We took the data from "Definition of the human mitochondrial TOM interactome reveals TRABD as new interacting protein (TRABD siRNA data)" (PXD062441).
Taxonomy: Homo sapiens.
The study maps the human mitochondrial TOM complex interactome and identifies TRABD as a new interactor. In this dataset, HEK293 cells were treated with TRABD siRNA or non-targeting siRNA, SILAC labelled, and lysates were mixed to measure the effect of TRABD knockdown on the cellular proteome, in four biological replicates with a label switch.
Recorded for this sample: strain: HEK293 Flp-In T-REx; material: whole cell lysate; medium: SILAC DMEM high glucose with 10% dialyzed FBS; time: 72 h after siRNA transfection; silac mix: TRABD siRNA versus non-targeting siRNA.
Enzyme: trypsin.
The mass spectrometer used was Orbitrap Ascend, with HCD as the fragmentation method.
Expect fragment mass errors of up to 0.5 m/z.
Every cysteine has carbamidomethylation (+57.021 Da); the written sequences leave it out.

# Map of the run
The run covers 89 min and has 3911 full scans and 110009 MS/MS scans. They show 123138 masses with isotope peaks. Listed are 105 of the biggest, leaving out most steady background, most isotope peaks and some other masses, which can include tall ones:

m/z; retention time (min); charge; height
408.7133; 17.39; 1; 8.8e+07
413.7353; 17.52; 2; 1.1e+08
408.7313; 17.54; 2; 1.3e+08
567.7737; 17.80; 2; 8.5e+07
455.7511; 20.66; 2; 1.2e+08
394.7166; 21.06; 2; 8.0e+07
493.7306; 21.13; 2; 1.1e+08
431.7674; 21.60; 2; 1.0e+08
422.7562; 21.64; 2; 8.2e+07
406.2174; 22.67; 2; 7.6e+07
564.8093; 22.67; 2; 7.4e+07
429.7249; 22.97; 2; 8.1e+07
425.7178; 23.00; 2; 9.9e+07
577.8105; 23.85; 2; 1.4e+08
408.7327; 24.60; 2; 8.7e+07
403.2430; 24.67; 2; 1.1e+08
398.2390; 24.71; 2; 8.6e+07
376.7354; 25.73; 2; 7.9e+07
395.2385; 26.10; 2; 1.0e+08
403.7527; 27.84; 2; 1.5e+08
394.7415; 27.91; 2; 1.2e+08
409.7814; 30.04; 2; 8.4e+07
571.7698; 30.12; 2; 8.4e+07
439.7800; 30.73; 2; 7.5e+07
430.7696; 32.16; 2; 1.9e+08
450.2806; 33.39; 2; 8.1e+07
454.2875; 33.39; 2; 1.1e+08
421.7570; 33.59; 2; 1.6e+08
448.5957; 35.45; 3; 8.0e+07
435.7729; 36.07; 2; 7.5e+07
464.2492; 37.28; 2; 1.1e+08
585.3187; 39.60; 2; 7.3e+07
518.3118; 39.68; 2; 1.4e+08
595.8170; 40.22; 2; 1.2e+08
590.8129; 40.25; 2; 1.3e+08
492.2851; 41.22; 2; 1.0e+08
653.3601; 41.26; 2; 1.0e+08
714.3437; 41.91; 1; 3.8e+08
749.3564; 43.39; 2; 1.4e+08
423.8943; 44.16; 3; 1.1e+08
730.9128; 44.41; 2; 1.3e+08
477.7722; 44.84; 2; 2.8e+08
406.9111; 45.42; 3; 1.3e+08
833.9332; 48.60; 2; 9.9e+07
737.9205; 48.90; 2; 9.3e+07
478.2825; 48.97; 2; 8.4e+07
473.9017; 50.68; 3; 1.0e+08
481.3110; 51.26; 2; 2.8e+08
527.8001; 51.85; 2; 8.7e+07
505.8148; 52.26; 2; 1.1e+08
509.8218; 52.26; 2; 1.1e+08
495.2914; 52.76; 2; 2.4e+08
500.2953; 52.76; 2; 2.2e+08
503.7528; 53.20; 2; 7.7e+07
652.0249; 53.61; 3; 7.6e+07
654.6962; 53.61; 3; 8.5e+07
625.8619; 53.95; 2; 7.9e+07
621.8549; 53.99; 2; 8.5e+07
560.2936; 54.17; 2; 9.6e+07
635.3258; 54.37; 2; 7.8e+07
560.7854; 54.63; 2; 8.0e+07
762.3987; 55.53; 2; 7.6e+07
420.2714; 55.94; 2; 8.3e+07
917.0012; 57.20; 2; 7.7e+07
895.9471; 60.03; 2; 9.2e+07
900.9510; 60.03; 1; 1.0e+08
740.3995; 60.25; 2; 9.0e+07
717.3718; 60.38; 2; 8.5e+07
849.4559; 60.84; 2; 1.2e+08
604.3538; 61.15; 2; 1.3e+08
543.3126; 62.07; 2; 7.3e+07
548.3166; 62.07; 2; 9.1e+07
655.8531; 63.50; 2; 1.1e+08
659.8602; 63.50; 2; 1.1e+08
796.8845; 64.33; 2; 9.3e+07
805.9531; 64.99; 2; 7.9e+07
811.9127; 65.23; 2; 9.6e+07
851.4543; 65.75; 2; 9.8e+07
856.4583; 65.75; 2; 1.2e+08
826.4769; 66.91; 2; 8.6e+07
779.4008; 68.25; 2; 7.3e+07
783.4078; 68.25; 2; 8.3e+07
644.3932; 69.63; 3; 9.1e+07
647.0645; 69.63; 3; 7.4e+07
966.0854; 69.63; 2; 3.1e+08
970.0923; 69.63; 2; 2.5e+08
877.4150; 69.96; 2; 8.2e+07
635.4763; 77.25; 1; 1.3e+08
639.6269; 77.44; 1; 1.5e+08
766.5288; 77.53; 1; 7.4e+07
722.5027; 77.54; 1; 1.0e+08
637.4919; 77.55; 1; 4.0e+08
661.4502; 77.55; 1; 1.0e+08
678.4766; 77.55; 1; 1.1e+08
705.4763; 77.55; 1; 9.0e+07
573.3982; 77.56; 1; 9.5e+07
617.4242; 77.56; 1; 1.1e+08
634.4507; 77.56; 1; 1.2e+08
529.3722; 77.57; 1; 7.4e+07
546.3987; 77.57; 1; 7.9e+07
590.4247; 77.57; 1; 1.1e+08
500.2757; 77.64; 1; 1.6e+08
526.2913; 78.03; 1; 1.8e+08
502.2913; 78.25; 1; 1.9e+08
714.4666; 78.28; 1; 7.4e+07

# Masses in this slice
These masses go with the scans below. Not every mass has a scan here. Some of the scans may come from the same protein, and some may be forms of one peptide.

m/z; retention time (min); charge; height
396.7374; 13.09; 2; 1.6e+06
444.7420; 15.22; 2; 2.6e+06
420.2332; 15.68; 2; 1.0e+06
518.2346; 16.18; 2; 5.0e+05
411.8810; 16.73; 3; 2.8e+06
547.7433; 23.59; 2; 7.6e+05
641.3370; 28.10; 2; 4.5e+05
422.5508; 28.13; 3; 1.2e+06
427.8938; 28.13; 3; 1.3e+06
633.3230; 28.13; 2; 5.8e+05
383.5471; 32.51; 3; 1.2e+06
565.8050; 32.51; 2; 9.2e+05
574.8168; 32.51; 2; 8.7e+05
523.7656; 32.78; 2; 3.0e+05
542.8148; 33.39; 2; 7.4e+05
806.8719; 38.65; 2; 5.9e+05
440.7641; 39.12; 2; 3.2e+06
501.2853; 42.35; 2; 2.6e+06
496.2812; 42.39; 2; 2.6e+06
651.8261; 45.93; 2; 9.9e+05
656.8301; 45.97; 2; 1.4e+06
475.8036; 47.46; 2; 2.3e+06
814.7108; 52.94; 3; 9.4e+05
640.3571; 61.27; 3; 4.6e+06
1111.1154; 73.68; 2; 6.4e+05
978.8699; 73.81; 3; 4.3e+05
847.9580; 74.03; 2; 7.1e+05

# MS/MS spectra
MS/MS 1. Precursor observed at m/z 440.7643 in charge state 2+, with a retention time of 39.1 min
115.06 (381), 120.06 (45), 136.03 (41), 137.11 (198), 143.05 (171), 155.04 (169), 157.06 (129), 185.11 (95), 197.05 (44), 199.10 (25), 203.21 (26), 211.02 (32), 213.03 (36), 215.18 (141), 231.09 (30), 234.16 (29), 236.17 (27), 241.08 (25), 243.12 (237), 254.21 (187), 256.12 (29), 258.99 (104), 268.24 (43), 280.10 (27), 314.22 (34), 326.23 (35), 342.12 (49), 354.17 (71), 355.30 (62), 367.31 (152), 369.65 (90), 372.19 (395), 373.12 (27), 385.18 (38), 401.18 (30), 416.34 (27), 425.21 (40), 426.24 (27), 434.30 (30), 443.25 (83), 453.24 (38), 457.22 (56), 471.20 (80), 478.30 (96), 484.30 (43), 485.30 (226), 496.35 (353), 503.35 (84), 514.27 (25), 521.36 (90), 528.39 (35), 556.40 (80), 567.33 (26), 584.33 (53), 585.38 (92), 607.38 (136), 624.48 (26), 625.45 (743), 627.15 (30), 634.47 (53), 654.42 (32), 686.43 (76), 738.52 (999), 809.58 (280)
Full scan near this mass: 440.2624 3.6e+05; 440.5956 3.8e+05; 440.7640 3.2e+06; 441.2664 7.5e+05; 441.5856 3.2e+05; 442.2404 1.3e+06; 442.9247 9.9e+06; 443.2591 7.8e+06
Proposed peptide: AALEELVK(+8.01)
Estimated confidence: 0.99
Explained peaks:
y1 155.04
y2 254.21
y3 367.31
y4 496.35
y5 625.45
y6 738.52
y7 809.58
b2 143.05
b3 256.12
b4 385.18
b5 514.27
y1-H2O 137.11
y2-H2O 236.17
y4-H2O 478.30
y5-H2O 607.38
a2 115.06

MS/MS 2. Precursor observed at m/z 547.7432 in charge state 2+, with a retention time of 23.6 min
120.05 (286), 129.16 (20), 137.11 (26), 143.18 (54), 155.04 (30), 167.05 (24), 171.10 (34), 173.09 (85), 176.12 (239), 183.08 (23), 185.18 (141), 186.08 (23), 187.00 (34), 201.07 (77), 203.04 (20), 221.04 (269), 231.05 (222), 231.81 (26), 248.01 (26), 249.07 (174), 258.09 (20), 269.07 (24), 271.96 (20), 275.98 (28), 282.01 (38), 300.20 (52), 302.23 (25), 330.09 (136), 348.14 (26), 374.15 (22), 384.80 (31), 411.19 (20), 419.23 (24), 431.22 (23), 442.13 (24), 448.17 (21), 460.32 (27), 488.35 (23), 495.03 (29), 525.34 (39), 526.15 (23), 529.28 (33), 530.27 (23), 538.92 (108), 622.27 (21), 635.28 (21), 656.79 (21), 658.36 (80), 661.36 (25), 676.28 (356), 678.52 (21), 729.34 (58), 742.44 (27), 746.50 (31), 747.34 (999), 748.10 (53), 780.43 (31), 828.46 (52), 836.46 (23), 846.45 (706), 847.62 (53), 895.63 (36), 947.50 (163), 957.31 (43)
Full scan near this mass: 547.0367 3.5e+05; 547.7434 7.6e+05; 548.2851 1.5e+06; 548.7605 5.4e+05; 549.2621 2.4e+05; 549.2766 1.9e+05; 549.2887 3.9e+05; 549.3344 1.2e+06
Proposed peptide: FTVAESCDR(+10.01)
Estimated confidence: 0.99
Explained peaks:
y1 185.18
y2 300.20
y3 460.32
y5 676.28
y6 747.34
y6 2+ 374.15
y7 846.45
y8 947.50
b2 249.07
b3 348.14
b4 419.23
b6 635.28
y4-H2O 529.28
y5-H2O 658.36
y6-H2O 729.34
y7-H2O 828.46
b2-H2O 231.05
a2 221.04
parent-H2O 2+ 538.92
y7 13C 847.62

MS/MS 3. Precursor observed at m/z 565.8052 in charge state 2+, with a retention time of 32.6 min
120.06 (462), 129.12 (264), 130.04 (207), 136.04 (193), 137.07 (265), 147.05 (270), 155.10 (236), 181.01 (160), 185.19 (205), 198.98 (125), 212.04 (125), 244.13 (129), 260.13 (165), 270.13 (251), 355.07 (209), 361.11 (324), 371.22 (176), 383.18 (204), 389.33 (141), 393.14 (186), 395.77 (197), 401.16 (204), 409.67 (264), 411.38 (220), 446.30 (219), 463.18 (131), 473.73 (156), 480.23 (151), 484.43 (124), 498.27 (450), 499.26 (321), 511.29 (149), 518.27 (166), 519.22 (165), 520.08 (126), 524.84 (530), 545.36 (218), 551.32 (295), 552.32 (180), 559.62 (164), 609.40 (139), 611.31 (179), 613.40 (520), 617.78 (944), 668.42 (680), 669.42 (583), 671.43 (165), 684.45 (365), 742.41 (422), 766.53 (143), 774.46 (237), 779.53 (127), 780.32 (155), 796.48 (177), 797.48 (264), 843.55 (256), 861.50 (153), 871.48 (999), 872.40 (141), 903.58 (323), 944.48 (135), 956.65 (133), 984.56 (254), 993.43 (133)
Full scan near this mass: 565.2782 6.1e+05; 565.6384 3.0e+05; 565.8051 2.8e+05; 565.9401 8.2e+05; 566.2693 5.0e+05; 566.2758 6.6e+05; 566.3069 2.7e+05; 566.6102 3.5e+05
Proposed peptide: REDLVEEIK
Estimated confidence: 0.98
Explained peaks:
y1 147.05
y3 389.33
y4 518.27
b3 401.16
b5 613.40
b6 742.41
b7 871.48
b8 984.56
b3-H2O 383.18
y1-H2O or a1 129.12
y2 or y4 2+ 260.13
b7 13C 872.40

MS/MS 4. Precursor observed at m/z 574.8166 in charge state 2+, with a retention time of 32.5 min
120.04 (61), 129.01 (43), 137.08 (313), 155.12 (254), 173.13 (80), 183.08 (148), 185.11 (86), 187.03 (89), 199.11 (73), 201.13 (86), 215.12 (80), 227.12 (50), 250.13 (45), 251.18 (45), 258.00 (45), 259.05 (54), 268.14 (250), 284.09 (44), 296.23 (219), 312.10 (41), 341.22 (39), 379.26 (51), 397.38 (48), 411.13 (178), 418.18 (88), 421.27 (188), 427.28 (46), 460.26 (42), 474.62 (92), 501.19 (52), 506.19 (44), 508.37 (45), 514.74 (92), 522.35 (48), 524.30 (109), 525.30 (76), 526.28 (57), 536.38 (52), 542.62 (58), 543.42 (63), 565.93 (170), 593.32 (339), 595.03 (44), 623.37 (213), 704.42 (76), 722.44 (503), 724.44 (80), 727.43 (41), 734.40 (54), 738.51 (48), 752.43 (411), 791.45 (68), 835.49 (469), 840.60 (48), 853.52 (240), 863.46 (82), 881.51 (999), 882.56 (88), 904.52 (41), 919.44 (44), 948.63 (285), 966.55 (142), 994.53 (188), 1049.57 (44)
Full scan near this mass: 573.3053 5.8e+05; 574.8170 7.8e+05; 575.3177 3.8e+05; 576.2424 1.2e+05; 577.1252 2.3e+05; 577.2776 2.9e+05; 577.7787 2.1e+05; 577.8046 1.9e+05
Proposed peptide: R(+10.01)EDLVEEIK(+8.01)
Estimated confidence: 0.99
Explained peaks:
y1 155.12
y3 397.38
y6 738.51
y7 853.52
y7 2+ 427.28
b2 296.23
b3 411.13
b4 524.30
b5 623.37
b6 752.43
b7 881.51
b8 994.53
y1-H2O 137.08
y2-H2O 250.13
y3-H2O 379.26
y4-H2O 508.37
y7-H2O 835.49
b4-H2O 506.19
b6-H2O 734.40
b7-H2O 863.46
a6 724.44
a8 966.55
a2 or y2 268.14
parent-H2O 2+ 565.93
b7 13C 882.56

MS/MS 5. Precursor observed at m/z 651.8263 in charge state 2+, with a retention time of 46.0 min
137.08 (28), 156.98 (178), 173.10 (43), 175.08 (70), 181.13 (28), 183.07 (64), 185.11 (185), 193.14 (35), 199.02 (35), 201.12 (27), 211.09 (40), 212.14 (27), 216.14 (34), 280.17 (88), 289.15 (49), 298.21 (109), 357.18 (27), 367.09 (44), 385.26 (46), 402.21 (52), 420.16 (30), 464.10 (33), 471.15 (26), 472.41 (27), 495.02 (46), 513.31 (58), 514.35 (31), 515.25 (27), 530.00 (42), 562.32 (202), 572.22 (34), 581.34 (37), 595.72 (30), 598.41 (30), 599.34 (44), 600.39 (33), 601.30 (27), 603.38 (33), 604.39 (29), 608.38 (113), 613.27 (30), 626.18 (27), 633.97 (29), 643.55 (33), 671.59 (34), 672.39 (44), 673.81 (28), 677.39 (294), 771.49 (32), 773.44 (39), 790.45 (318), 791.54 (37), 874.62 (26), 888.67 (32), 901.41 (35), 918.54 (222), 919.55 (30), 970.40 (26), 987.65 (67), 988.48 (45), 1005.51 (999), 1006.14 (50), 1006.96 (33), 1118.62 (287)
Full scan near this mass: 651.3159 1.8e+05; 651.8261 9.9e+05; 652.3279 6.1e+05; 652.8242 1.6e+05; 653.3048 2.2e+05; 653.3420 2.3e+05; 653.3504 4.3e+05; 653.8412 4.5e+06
Proposed peptide: SPISQLDCLNR
Estimated confidence: 0.99
Explained peaks:
y1 175.08
y2 289.15
y3 402.21
y4 562.32
y5 677.39
y6 790.45
y7 918.54
y8 1005.51
y9 1118.62
b2 185.11
b3 298.21
b5 513.31
y6-NH3 773.44
b3-H2O 280.17
a4 357.18
a6 598.41
b6-H2O or y10 2+ 608.38
y6 13C 791.54
y7 13C 919.55

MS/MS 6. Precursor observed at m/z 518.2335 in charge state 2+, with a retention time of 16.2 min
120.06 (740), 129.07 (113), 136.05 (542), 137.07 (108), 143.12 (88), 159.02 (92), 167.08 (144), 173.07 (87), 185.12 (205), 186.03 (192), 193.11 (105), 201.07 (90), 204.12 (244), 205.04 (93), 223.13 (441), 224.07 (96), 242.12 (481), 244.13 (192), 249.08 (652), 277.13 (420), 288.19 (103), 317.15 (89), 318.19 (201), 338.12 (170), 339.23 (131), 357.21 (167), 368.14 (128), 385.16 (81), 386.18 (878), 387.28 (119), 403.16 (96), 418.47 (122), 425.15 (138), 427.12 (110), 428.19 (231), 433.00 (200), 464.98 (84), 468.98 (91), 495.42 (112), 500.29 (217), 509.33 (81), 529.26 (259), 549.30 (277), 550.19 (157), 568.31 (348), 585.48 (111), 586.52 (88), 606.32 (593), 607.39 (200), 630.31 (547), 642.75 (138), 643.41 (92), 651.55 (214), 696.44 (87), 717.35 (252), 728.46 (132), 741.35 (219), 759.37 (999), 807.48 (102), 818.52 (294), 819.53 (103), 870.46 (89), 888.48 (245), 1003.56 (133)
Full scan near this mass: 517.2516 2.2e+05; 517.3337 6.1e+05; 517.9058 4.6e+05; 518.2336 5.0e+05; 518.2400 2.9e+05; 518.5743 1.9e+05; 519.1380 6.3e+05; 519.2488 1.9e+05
Proposed peptide: FEETTADGR(+10.01)
Estimated confidence: 0.99
Explained peaks:
y1 185.12
y2 242.12
y3 357.21
y4 428.19
y5 529.26
y6 630.31
y7 759.37
y8 888.48
b2 277.13
y1-H2O 167.08
y7-H2O 741.35
a2 249.08
parent-H2O 2+ 509.33

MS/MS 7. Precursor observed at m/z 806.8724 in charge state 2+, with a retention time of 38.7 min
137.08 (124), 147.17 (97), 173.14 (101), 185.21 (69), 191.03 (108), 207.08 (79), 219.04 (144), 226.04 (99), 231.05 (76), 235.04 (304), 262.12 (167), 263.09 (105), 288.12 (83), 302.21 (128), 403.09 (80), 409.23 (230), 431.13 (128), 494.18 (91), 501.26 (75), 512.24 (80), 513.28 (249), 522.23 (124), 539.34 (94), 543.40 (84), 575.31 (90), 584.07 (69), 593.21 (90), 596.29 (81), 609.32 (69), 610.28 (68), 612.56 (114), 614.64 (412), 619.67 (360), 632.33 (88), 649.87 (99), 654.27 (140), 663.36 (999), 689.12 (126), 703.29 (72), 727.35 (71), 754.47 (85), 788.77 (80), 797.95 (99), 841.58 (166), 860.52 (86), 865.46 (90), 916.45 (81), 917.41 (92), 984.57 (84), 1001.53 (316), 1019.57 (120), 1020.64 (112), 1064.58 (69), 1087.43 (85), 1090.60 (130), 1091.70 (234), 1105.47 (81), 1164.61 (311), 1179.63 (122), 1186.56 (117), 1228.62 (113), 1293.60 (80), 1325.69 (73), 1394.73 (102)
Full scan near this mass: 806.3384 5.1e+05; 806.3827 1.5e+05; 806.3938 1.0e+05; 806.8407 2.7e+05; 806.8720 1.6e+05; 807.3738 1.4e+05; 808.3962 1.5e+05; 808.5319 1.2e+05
Proposed peptide: FATEYCNTIEGTAK(+8.01)
Estimated confidence: 0.99
Explained peaks:
y2 226.04
y5 513.28
y7 727.35
y8 841.58
y9 1001.53
y9 2+ 501.26
y10 1164.61
y11 1293.60
y12 1394.73
b2 219.04
b5 612.56
y1-H2O 137.08
y6-NH3 609.32
y9-NH3 984.57
b3-H2O 302.21
b4-H2O 431.13
b6-H2O 754.47
a2 191.03
parent-H2O 2+ 797.95

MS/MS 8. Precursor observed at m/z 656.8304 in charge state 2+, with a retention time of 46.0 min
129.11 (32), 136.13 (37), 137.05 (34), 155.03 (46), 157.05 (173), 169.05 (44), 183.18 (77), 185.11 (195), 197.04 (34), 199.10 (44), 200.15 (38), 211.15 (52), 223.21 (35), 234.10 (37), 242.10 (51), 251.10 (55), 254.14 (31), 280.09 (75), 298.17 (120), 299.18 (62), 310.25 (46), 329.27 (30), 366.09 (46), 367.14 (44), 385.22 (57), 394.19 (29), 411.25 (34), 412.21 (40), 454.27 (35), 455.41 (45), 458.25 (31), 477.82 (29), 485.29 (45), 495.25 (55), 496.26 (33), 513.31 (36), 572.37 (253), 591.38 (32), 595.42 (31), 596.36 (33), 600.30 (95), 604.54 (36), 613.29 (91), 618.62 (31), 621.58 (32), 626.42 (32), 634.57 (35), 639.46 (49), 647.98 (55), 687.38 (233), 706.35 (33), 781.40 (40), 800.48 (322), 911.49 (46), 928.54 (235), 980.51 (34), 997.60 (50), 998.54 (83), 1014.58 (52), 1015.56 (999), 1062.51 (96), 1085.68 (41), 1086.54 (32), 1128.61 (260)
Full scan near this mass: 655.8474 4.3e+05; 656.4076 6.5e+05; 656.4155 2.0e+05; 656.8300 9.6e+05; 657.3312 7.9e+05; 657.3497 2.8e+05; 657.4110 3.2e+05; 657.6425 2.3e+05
Relative to scan 5, the neutral mass is about 10.01 Da heavier. The peaks in common include that scan's b3 and b5. Moved by the same mass: that scan's y2 to 299.18, y3 to 412.21, y4 to 572.37, y5 to 687.38, y6 to 800.48.
Proposed peptide: SPISQLDCLNR(+10.01)
Estimated confidence: 0.99
Explained peaks:
y2 299.18
y3 412.21
y4 572.37
y5 687.38
y6 800.48
y7 928.54
y8 1015.56
y10 2+ 613.29
b3 298.17
b4 385.22
b5 513.31
b6 626.42
b9 1014.58
y7-NH3 911.49
y8-NH3 998.54
b5-H2O 495.25
a2 157.05
a5 485.29
b2 or y1 185.11
y9 or b10 1128.61
parent-H2O 2+ 647.98

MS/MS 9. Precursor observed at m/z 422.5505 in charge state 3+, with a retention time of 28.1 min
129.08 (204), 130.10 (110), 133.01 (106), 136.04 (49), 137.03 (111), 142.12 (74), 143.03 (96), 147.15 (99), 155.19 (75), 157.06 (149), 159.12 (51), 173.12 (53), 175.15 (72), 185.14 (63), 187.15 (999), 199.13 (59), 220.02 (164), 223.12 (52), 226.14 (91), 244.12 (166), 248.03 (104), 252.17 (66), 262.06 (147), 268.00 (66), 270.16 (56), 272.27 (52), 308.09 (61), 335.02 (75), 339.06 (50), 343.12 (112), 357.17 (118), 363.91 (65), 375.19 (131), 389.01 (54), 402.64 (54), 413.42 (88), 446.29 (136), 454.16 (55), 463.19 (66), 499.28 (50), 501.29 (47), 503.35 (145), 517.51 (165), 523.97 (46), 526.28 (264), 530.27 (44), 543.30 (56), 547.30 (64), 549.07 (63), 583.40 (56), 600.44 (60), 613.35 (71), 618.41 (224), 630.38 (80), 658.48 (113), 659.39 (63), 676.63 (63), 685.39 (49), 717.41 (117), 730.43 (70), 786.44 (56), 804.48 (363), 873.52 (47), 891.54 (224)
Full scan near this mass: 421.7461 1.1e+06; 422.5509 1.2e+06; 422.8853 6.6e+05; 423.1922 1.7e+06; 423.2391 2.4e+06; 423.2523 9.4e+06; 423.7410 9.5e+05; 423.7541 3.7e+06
Proposed peptide: TICSSVDKLDK
Estimated confidence: 0.99
Explained peaks:
y1 147.15
y2 262.06
y4 503.35
y4 2+ 252.17
y5 618.41
y6 717.41
y7 804.48
y9 2+ 526.28
y1-H2O 129.08
y2-H2O 244.12
y7-H2O 786.44
y9-H2O 2+ 517.51
a2 187.15
b3-H2O or y3-H2O 357.17
b3 or y3 375.19
y8 2+ or b8 2+ 446.29
y8 or b8 891.54

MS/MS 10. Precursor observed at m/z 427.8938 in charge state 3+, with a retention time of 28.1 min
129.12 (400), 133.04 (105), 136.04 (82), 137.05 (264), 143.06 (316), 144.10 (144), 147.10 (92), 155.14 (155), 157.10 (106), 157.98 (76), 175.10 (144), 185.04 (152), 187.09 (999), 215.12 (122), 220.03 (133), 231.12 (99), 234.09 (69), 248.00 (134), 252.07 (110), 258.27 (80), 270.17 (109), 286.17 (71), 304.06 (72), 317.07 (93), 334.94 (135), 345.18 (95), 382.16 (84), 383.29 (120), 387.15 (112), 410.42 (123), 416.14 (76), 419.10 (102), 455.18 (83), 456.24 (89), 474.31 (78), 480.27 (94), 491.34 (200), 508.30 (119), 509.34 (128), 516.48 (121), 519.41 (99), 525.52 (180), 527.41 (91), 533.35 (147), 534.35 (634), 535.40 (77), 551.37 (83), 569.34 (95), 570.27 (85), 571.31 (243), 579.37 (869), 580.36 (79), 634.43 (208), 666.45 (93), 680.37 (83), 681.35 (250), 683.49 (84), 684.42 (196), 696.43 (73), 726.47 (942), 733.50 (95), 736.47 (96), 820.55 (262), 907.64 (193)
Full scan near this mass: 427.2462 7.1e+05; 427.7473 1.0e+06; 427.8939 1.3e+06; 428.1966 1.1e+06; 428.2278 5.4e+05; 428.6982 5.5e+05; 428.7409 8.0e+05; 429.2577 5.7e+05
Compared with scan 9, the neutral mass is about 16.03 Da heavier. Moved by the same mass, divided by the ion's charge: scan 9's y4 to 519.41, y5 to 634.43, y6 to 733.50, y7 to 820.55, y9 2+ to 534.35.
Proposed peptide: TICSSVDK(+8.01)LDK(+8.01)
Estimated confidence: 0.99
Explained peaks:
y1 155.14
y2 270.17
y3 383.29
y4 519.41
y5 634.43
y6 733.50
y7 820.55
y8 907.64
y9 2+ 534.35
b2 215.12
b7 2+ 382.16
a2 187.09

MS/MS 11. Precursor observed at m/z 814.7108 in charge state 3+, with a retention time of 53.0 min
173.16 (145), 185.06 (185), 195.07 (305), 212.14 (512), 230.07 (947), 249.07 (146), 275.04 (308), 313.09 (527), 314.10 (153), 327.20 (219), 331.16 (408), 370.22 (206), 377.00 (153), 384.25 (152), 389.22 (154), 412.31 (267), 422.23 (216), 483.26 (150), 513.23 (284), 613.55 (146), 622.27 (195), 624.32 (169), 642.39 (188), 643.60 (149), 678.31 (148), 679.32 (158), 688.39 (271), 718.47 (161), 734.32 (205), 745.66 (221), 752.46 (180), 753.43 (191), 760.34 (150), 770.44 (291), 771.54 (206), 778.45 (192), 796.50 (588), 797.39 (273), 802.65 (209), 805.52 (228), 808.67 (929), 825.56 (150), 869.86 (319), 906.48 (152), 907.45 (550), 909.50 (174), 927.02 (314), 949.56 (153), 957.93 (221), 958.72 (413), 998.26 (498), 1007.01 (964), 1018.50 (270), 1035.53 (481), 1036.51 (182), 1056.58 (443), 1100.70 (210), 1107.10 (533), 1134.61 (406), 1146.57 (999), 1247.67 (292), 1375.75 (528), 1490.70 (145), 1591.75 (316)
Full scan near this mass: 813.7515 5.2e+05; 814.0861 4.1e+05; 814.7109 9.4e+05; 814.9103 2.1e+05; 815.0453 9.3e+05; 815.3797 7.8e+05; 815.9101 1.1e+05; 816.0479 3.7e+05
Proposed peptide: TQTVCNFTDGALVQHQEWDGK(+8.01)
Estimated confidence: 0.99
Explained peaks:
y2 212.14
y3 327.20
y4 513.23
y5 642.39
y6 770.44
y7 907.45
y8 1035.53
y9 1134.61
y10 1247.67
y12 1375.75
y12 2+ 688.39
y13 1490.70
y14 1591.75
y14 2+ 796.50
y15 2+ 869.86
y16 2+ 927.02
y17 2+ 1007.01
y18 2+ 1056.58
y19 2+ 1107.10
b2 230.07
b3 331.16
y6-H2O 752.46
y6-NH3 753.43
y8-NH3 1018.50
b4-H2O 412.31
y10 2+ or y5-H2O 624.32
parent-H2O 3+ 808.67
y8 13C 1036.51

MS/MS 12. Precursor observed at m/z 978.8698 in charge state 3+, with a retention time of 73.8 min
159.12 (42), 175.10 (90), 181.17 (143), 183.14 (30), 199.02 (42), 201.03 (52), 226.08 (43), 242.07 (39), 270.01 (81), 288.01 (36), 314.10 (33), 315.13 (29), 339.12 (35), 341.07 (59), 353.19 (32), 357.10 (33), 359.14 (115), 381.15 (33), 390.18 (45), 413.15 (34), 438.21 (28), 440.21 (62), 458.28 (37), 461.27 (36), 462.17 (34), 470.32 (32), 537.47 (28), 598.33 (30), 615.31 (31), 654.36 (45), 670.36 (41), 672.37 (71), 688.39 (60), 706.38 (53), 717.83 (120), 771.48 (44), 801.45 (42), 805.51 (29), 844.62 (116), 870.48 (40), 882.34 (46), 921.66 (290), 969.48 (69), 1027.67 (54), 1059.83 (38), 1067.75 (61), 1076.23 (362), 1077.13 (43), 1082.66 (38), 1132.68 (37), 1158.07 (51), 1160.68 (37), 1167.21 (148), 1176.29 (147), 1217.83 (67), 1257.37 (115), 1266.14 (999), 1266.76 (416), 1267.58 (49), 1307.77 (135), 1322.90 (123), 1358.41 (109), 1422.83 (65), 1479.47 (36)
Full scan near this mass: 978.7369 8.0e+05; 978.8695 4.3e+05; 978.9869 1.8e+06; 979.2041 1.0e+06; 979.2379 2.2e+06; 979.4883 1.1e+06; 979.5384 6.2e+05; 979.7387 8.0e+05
Proposed peptide: LQDVFNTVGADIIQLPQIVVVGTQSSGK(+8.01)
Estimated confidence: 0.90
Explained peaks:
y6 615.31
y7 672.37
y8 771.48
y9 870.48
y10 969.48
y13 1307.77
b2 242.07
b3 357.10
b6 2+ 359.14
y6-NH3 598.33
b3-H2O 339.12
b4-H2O 438.21
b7-NH3 801.45
b15-H2O 2+ 805.51
b24-H2O 2+ 1266.14

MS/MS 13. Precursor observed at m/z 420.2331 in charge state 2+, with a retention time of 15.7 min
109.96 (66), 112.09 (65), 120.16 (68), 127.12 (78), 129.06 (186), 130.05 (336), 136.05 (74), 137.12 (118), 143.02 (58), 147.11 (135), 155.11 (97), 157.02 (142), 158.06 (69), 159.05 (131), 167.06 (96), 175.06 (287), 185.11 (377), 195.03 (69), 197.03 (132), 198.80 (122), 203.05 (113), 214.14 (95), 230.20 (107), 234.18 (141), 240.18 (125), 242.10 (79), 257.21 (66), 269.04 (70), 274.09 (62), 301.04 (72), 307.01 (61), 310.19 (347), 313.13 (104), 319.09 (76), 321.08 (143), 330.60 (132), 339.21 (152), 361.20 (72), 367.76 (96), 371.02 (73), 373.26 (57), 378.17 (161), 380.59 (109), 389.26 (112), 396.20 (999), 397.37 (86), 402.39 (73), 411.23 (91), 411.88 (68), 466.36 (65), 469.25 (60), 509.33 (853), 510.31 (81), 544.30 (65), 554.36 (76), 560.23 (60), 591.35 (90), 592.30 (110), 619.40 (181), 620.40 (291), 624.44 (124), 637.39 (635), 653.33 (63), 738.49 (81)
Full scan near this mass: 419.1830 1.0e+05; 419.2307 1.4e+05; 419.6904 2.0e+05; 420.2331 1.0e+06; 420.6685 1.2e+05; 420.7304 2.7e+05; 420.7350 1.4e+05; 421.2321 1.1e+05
Proposed peptide: TTQLGPGR(+10.01)
Estimated confidence: 0.99
Explained peaks:
y1 185.11
y2 242.10
y3 339.21
y4 396.20
y4 2+ 198.80
y5 509.33
y6 637.39
y7 738.49
b2 203.05
y1-H2O 167.06
b3-H2O 313.13
a2 175.06
parent-H2O 2+ 411.23
y4 13C 397.37
y5 13C 510.31

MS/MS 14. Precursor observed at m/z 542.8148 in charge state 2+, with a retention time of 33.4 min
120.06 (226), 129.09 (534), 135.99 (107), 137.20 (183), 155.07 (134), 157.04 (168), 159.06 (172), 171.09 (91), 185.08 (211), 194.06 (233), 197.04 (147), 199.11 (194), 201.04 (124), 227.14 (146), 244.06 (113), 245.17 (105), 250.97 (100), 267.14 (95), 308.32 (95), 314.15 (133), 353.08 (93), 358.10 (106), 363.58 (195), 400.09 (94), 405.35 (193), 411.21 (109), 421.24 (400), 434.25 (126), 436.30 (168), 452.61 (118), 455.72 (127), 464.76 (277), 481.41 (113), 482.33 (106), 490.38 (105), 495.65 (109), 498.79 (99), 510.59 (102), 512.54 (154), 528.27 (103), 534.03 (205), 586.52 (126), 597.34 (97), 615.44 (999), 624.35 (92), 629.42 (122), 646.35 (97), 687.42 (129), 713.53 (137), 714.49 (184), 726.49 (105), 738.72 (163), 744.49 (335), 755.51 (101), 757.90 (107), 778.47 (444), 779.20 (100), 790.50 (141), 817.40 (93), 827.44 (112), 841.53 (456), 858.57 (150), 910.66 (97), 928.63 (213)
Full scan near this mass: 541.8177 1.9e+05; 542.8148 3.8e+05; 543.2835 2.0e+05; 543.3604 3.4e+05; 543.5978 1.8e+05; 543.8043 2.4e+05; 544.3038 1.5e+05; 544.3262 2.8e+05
Proposed peptide: GVSPEPIHLK(+8.01)
Estimated confidence: 0.99
Explained peaks:
y1 155.07
y3 405.35
y5 615.44
y5 2+ 308.32
y6 744.49
y7 841.53
y7 2+ 421.24
y8 928.63
y8 2+ 464.76
b2 157.04
b3 244.06
b8 817.40
y6-H2O 726.49
a2 129.09
parent-H2O 2+ 534.03

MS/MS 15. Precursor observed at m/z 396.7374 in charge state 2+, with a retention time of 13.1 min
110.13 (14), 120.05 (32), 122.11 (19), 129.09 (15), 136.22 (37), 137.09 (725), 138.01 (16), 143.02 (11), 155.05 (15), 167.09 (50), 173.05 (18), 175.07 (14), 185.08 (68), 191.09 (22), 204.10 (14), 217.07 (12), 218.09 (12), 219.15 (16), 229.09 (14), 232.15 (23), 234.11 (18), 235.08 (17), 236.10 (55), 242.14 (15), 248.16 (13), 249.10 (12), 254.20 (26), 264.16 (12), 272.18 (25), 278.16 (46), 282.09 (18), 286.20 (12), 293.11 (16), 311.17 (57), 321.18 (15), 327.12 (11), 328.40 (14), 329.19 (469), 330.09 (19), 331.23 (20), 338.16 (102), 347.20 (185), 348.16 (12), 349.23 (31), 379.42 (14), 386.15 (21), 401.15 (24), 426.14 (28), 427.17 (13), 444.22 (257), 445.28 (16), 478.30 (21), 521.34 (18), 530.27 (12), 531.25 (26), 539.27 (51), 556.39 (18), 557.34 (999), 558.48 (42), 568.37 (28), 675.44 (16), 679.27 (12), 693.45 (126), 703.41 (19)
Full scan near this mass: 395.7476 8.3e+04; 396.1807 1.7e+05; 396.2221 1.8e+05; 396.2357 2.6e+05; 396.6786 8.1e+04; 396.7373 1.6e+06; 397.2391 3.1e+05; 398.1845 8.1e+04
Proposed peptide: VK(+8.01)LDGSR(+10.01)
Estimated confidence: 0.99
Explained peaks:
y1 185.08
y2 272.18
y3 329.19
y4 444.22
y5 557.34
y6 693.45
y6 2+ 347.20
b2 236.10
b3 349.23
y1-H2O 167.09
y2-H2O 254.20
y3-H2O 311.17
y4-H2O 426.14
y5-H2O 539.27
y6-H2O 2+ 338.16
b3-H2O 331.23
y4 13C 445.28
y5 13C 558.48

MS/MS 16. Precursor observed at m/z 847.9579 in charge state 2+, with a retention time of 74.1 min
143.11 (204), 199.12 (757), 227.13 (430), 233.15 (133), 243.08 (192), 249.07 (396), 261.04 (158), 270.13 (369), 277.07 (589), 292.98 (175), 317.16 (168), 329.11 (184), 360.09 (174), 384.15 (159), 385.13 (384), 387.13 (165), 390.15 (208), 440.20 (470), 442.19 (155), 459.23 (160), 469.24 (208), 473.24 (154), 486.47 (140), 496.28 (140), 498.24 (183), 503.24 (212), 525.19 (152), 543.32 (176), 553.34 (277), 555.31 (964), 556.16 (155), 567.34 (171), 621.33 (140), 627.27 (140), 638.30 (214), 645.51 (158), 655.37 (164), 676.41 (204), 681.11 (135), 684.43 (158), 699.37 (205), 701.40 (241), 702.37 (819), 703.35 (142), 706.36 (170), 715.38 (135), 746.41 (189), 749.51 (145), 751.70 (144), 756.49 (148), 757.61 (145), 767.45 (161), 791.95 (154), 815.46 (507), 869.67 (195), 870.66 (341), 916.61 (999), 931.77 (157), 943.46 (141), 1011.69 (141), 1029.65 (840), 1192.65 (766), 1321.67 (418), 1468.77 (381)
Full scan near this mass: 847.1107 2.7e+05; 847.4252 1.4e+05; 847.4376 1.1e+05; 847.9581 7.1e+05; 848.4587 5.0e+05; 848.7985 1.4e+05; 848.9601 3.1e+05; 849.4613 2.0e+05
Proposed peptide: LLFEYLTLFGIDDK(+8.01)
Estimated confidence: 0.99
Explained peaks:
y2 270.13
y3 385.13
y4 498.24
y5 555.31
y6 702.37
y7 815.46
y8 916.61
y8 2+ 459.23
y9 1029.65
y10 1192.65
y11 1321.67
y12 1468.77
b2 227.13
b4 503.24
y6-H2O 684.43
a2 199.12
a5 638.30
y5 13C 556.16
y6 13C 703.35

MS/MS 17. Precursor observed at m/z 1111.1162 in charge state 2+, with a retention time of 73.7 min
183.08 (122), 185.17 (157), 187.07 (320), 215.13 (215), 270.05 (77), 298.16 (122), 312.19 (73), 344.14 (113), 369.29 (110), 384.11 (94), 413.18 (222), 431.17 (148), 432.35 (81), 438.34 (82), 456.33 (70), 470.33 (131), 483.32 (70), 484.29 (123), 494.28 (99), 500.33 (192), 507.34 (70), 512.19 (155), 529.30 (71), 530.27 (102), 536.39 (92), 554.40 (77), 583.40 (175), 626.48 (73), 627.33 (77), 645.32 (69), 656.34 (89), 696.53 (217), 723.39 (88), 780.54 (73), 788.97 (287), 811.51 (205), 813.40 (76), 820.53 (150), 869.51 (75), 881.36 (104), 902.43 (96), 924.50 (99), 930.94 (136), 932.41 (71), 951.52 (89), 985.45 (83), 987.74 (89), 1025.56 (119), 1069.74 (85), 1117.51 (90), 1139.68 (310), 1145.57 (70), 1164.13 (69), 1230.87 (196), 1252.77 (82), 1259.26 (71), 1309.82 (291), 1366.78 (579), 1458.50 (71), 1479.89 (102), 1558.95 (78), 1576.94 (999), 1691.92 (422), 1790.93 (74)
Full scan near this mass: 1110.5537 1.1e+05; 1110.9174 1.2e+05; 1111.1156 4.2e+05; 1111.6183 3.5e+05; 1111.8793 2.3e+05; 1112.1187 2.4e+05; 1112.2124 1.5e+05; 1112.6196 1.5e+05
Proposed peptide: TLESVDPLGGLNTIDILTAIR(+10.01)
Estimated confidence: 0.99
Explained peaks:
y1 185.17
y2 298.16
y3 369.29
y4 470.33
y5 583.40
y6 696.53
y7 811.51
y8 924.50
y9 1025.56
y10 1139.68
y11 1252.77
y12 1309.82
y13 1366.78
y14 1479.89
y15 1576.94
y15 2+ 788.97
y16 1691.92
y17 1790.93
b2 215.13
b3 344.14
b4 431.17
b5 530.27
b6 645.32
y15-H2O 1558.95
b4-H2O 413.18
b5-H2O 512.19
b6-H2O 627.33
b10-H2O 951.52
a2 187.07

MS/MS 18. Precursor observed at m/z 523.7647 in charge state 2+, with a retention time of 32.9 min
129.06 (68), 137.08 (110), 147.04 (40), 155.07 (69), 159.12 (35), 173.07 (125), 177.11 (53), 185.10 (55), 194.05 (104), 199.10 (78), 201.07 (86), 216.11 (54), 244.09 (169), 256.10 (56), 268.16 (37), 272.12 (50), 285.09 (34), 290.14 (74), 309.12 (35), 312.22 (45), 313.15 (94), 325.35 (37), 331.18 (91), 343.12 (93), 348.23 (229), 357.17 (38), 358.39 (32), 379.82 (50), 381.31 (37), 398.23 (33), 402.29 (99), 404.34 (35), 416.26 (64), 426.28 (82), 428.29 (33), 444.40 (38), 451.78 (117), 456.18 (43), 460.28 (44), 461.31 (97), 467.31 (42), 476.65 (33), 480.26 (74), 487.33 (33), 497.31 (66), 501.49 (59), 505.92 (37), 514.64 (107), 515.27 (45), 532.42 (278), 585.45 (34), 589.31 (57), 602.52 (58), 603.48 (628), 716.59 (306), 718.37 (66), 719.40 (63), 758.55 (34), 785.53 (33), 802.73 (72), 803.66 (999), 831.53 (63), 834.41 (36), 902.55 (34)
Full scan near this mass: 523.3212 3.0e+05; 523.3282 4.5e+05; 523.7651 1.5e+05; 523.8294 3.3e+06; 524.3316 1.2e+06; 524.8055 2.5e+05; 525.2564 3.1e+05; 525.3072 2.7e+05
Proposed peptide: TNLEEFASK(+8.01)
Estimated confidence: 0.90
Explained peaks:
y1 155.07
y3 313.15
y4 460.28
y5 589.31
y6 718.37
y7 831.53
b2 216.11
y1-H2O 137.08
b2-NH3 199.10
b3-NH3 312.22
parent-H2O 2+ 514.64

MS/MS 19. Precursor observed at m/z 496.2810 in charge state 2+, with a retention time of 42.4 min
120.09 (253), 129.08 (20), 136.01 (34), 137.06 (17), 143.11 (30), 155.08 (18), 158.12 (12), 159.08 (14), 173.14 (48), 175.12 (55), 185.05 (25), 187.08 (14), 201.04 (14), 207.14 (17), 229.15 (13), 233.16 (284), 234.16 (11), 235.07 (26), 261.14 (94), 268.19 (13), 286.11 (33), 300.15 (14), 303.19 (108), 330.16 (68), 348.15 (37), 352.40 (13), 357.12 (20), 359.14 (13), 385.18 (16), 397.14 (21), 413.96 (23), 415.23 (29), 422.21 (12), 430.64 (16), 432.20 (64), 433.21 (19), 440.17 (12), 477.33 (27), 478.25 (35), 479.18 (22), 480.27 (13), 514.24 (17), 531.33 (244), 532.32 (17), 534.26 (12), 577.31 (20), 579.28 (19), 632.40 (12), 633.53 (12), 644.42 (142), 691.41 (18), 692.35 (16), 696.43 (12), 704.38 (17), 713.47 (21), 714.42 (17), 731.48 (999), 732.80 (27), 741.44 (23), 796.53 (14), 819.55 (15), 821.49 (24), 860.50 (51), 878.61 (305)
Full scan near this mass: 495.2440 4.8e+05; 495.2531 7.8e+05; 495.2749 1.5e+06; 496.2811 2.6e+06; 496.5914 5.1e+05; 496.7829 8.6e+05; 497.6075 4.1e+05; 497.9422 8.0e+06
Proposed peptide: IFSIVEQR
Estimated confidence: 0.99
Explained peaks:
y1 175.12
y2 303.19
y3 432.20
y4 531.33
y5 644.42
y6 731.48
y7 878.61
b2 261.14
b3 348.15
y2-NH3 286.11
y3-NH3 415.23
y6-H2O 713.47
y7-H2O 860.50
b3-H2O 330.16
a2 233.16
immonium F 120.09
y3 13C 433.21
y4 13C 532.32

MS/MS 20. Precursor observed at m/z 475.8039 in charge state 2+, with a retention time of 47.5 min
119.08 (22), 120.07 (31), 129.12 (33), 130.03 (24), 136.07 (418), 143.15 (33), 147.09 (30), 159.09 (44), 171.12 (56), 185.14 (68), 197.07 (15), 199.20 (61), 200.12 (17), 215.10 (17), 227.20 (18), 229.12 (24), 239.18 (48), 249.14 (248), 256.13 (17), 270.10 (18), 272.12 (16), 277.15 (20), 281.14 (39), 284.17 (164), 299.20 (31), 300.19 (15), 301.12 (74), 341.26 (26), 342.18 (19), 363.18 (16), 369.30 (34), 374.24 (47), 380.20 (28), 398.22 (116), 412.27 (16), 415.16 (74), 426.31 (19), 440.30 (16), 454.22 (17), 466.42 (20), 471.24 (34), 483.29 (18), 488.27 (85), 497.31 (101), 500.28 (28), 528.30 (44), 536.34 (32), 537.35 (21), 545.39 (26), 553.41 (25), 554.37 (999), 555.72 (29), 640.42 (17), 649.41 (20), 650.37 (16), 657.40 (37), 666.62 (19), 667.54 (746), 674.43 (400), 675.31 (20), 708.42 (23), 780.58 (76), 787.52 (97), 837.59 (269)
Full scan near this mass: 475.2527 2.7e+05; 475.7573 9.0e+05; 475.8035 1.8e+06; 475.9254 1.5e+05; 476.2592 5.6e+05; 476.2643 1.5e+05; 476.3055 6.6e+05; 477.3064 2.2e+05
Proposed peptide: LGIIGVVNR(+10.01)
Estimated confidence: 0.99
Explained peaks:
y1 185.14
y2 299.20
y3 398.22
y4 497.31
y4 2+ 249.14
y5 554.37
y6 667.54
y7 780.58
y8 837.59
b2 171.12
b3 284.17
b6 553.41
y2-H2O 281.14
y3-H2O 380.20
a2 143.15
a4 369.30

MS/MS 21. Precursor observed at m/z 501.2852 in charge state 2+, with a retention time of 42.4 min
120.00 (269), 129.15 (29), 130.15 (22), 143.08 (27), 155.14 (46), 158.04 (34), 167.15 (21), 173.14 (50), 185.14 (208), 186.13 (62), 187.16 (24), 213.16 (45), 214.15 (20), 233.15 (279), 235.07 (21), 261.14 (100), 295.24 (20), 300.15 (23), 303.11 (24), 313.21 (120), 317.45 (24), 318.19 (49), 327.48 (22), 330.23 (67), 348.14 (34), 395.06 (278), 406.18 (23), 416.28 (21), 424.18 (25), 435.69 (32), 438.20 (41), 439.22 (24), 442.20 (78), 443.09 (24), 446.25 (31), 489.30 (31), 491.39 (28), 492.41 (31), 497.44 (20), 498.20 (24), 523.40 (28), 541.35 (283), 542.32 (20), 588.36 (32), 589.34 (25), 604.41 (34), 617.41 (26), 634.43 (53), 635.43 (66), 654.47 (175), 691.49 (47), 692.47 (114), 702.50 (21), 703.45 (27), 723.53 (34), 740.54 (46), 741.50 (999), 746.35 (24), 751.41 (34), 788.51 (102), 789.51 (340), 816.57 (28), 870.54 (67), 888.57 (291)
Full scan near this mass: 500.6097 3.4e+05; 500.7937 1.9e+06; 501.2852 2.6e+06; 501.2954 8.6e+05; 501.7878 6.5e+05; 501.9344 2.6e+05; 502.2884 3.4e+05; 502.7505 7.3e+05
Relative to scan 19, this peptide measures about 10.01 Da heavier. Recurring here: scan 19's b2 and b3. Shifted by that mass: scan 19's y1 to 185.14, y2 to 313.21, y3 to 442.20, y4 to 541.35, y5 to 654.47.
Proposed peptide: IFSIVEQR(+10.01)
Estimated confidence: 0.99
Explained peaks:
y1 185.14
y2 313.21
y3 442.20
y4 541.35
y5 654.47
y6 741.50
y7 888.57
b2 261.14
b3 348.14
y1-H2O 167.15
y2-H2O 295.24
y4-H2O 523.40
y6-H2O 723.53
y7-H2O 870.54
b3-H2O 330.23
a2 233.15
a7 789.51
immonium F 120.00
y3 13C 443.09

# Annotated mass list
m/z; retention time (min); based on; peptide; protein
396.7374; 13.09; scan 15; VK(+8.01)LDGSR(+10.01); RPS7
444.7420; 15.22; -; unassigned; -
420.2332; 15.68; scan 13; TTQLGPGR(+10.01); DNAJB11 (or a close relative)
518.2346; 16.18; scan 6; FEETTADGR(+10.01); FABP5
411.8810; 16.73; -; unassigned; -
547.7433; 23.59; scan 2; FTVAESCDR(+10.01); TLE3
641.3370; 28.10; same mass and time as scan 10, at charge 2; TICSSVDK(+8.01)LDK(+8.01); HARS1
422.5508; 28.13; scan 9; TICSSVDKLDK; HARS1
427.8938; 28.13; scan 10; TICSSVDK(+8.01)LDK(+8.01); HARS1
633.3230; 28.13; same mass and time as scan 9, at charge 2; TICSSVDKLDK; HARS1
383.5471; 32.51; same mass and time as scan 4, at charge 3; R(+10.01)EDLVEEIK(+8.01); HARS1
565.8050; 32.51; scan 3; REDLVEEIK; HARS1
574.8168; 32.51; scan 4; R(+10.01)EDLVEEIK(+8.01); HARS1
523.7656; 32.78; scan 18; TNLEEFASK(+8.01); SNF8
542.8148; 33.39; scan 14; GVSPEPIHLK(+8.01); DNM1L
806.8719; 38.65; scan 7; FATEYCNTIEGTAK(+8.01); DNM1L
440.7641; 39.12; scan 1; AALEELVK(+8.01); HARS1
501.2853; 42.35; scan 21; IFSIVEQR(+10.01); HARS1
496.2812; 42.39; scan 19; IFSIVEQR; HARS1
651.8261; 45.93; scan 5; SPISQLDCLNR; TLE3
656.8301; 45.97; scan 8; SPISQLDCLNR(+10.01); TLE3
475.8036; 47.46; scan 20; LGIIGVVNR(+10.01); DNM1L
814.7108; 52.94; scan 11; TQTVCNFTDGALVQHQEWDGK(+8.01); FABP5 (or a close relative)
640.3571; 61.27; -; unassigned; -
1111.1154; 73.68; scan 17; TLESVDPLGGLNTIDILTAIR(+10.01); DNM1L
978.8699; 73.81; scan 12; LQDVFNTVGADIIQLPQIVVVGTQSSGK(+8.01); DNM1L
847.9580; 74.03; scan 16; LLFEYLTLFGIDDK(+8.01); HARS1

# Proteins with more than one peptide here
- Scans 1, 3, 4, 9, 10, 16, 19 and 21: 5 peptides of Histidine--tRNA ligase, cytoplasmic (HARS1, P12081). These scans cover residues 5-12, 233-243, 304-317, 389-396 and 491-499 of its 509 residues.
- Scans 2, 5 and 8: 2 peptides of Transducin-like enhancer protein 3 (TLE3, Q04726). These scans cover residues 20-28 and 521-531 of its 772 residues.
- Scans 6 and 11: 2 peptides of Fatty acid-binding protein 5 (FABP5, Q01469). These scans cover residues 73-81 and 83-103 of its 135 residues. 1 of the peptides could also come from a close relative.
- Scans 7, 12, 14, 17 and 20: 5 peptides of Dynamin-1-like protein (DNM1L, O00429). These scans cover residues 11-38, 124-133, 239-247, 340-353 and 377-397 of its 736 residues.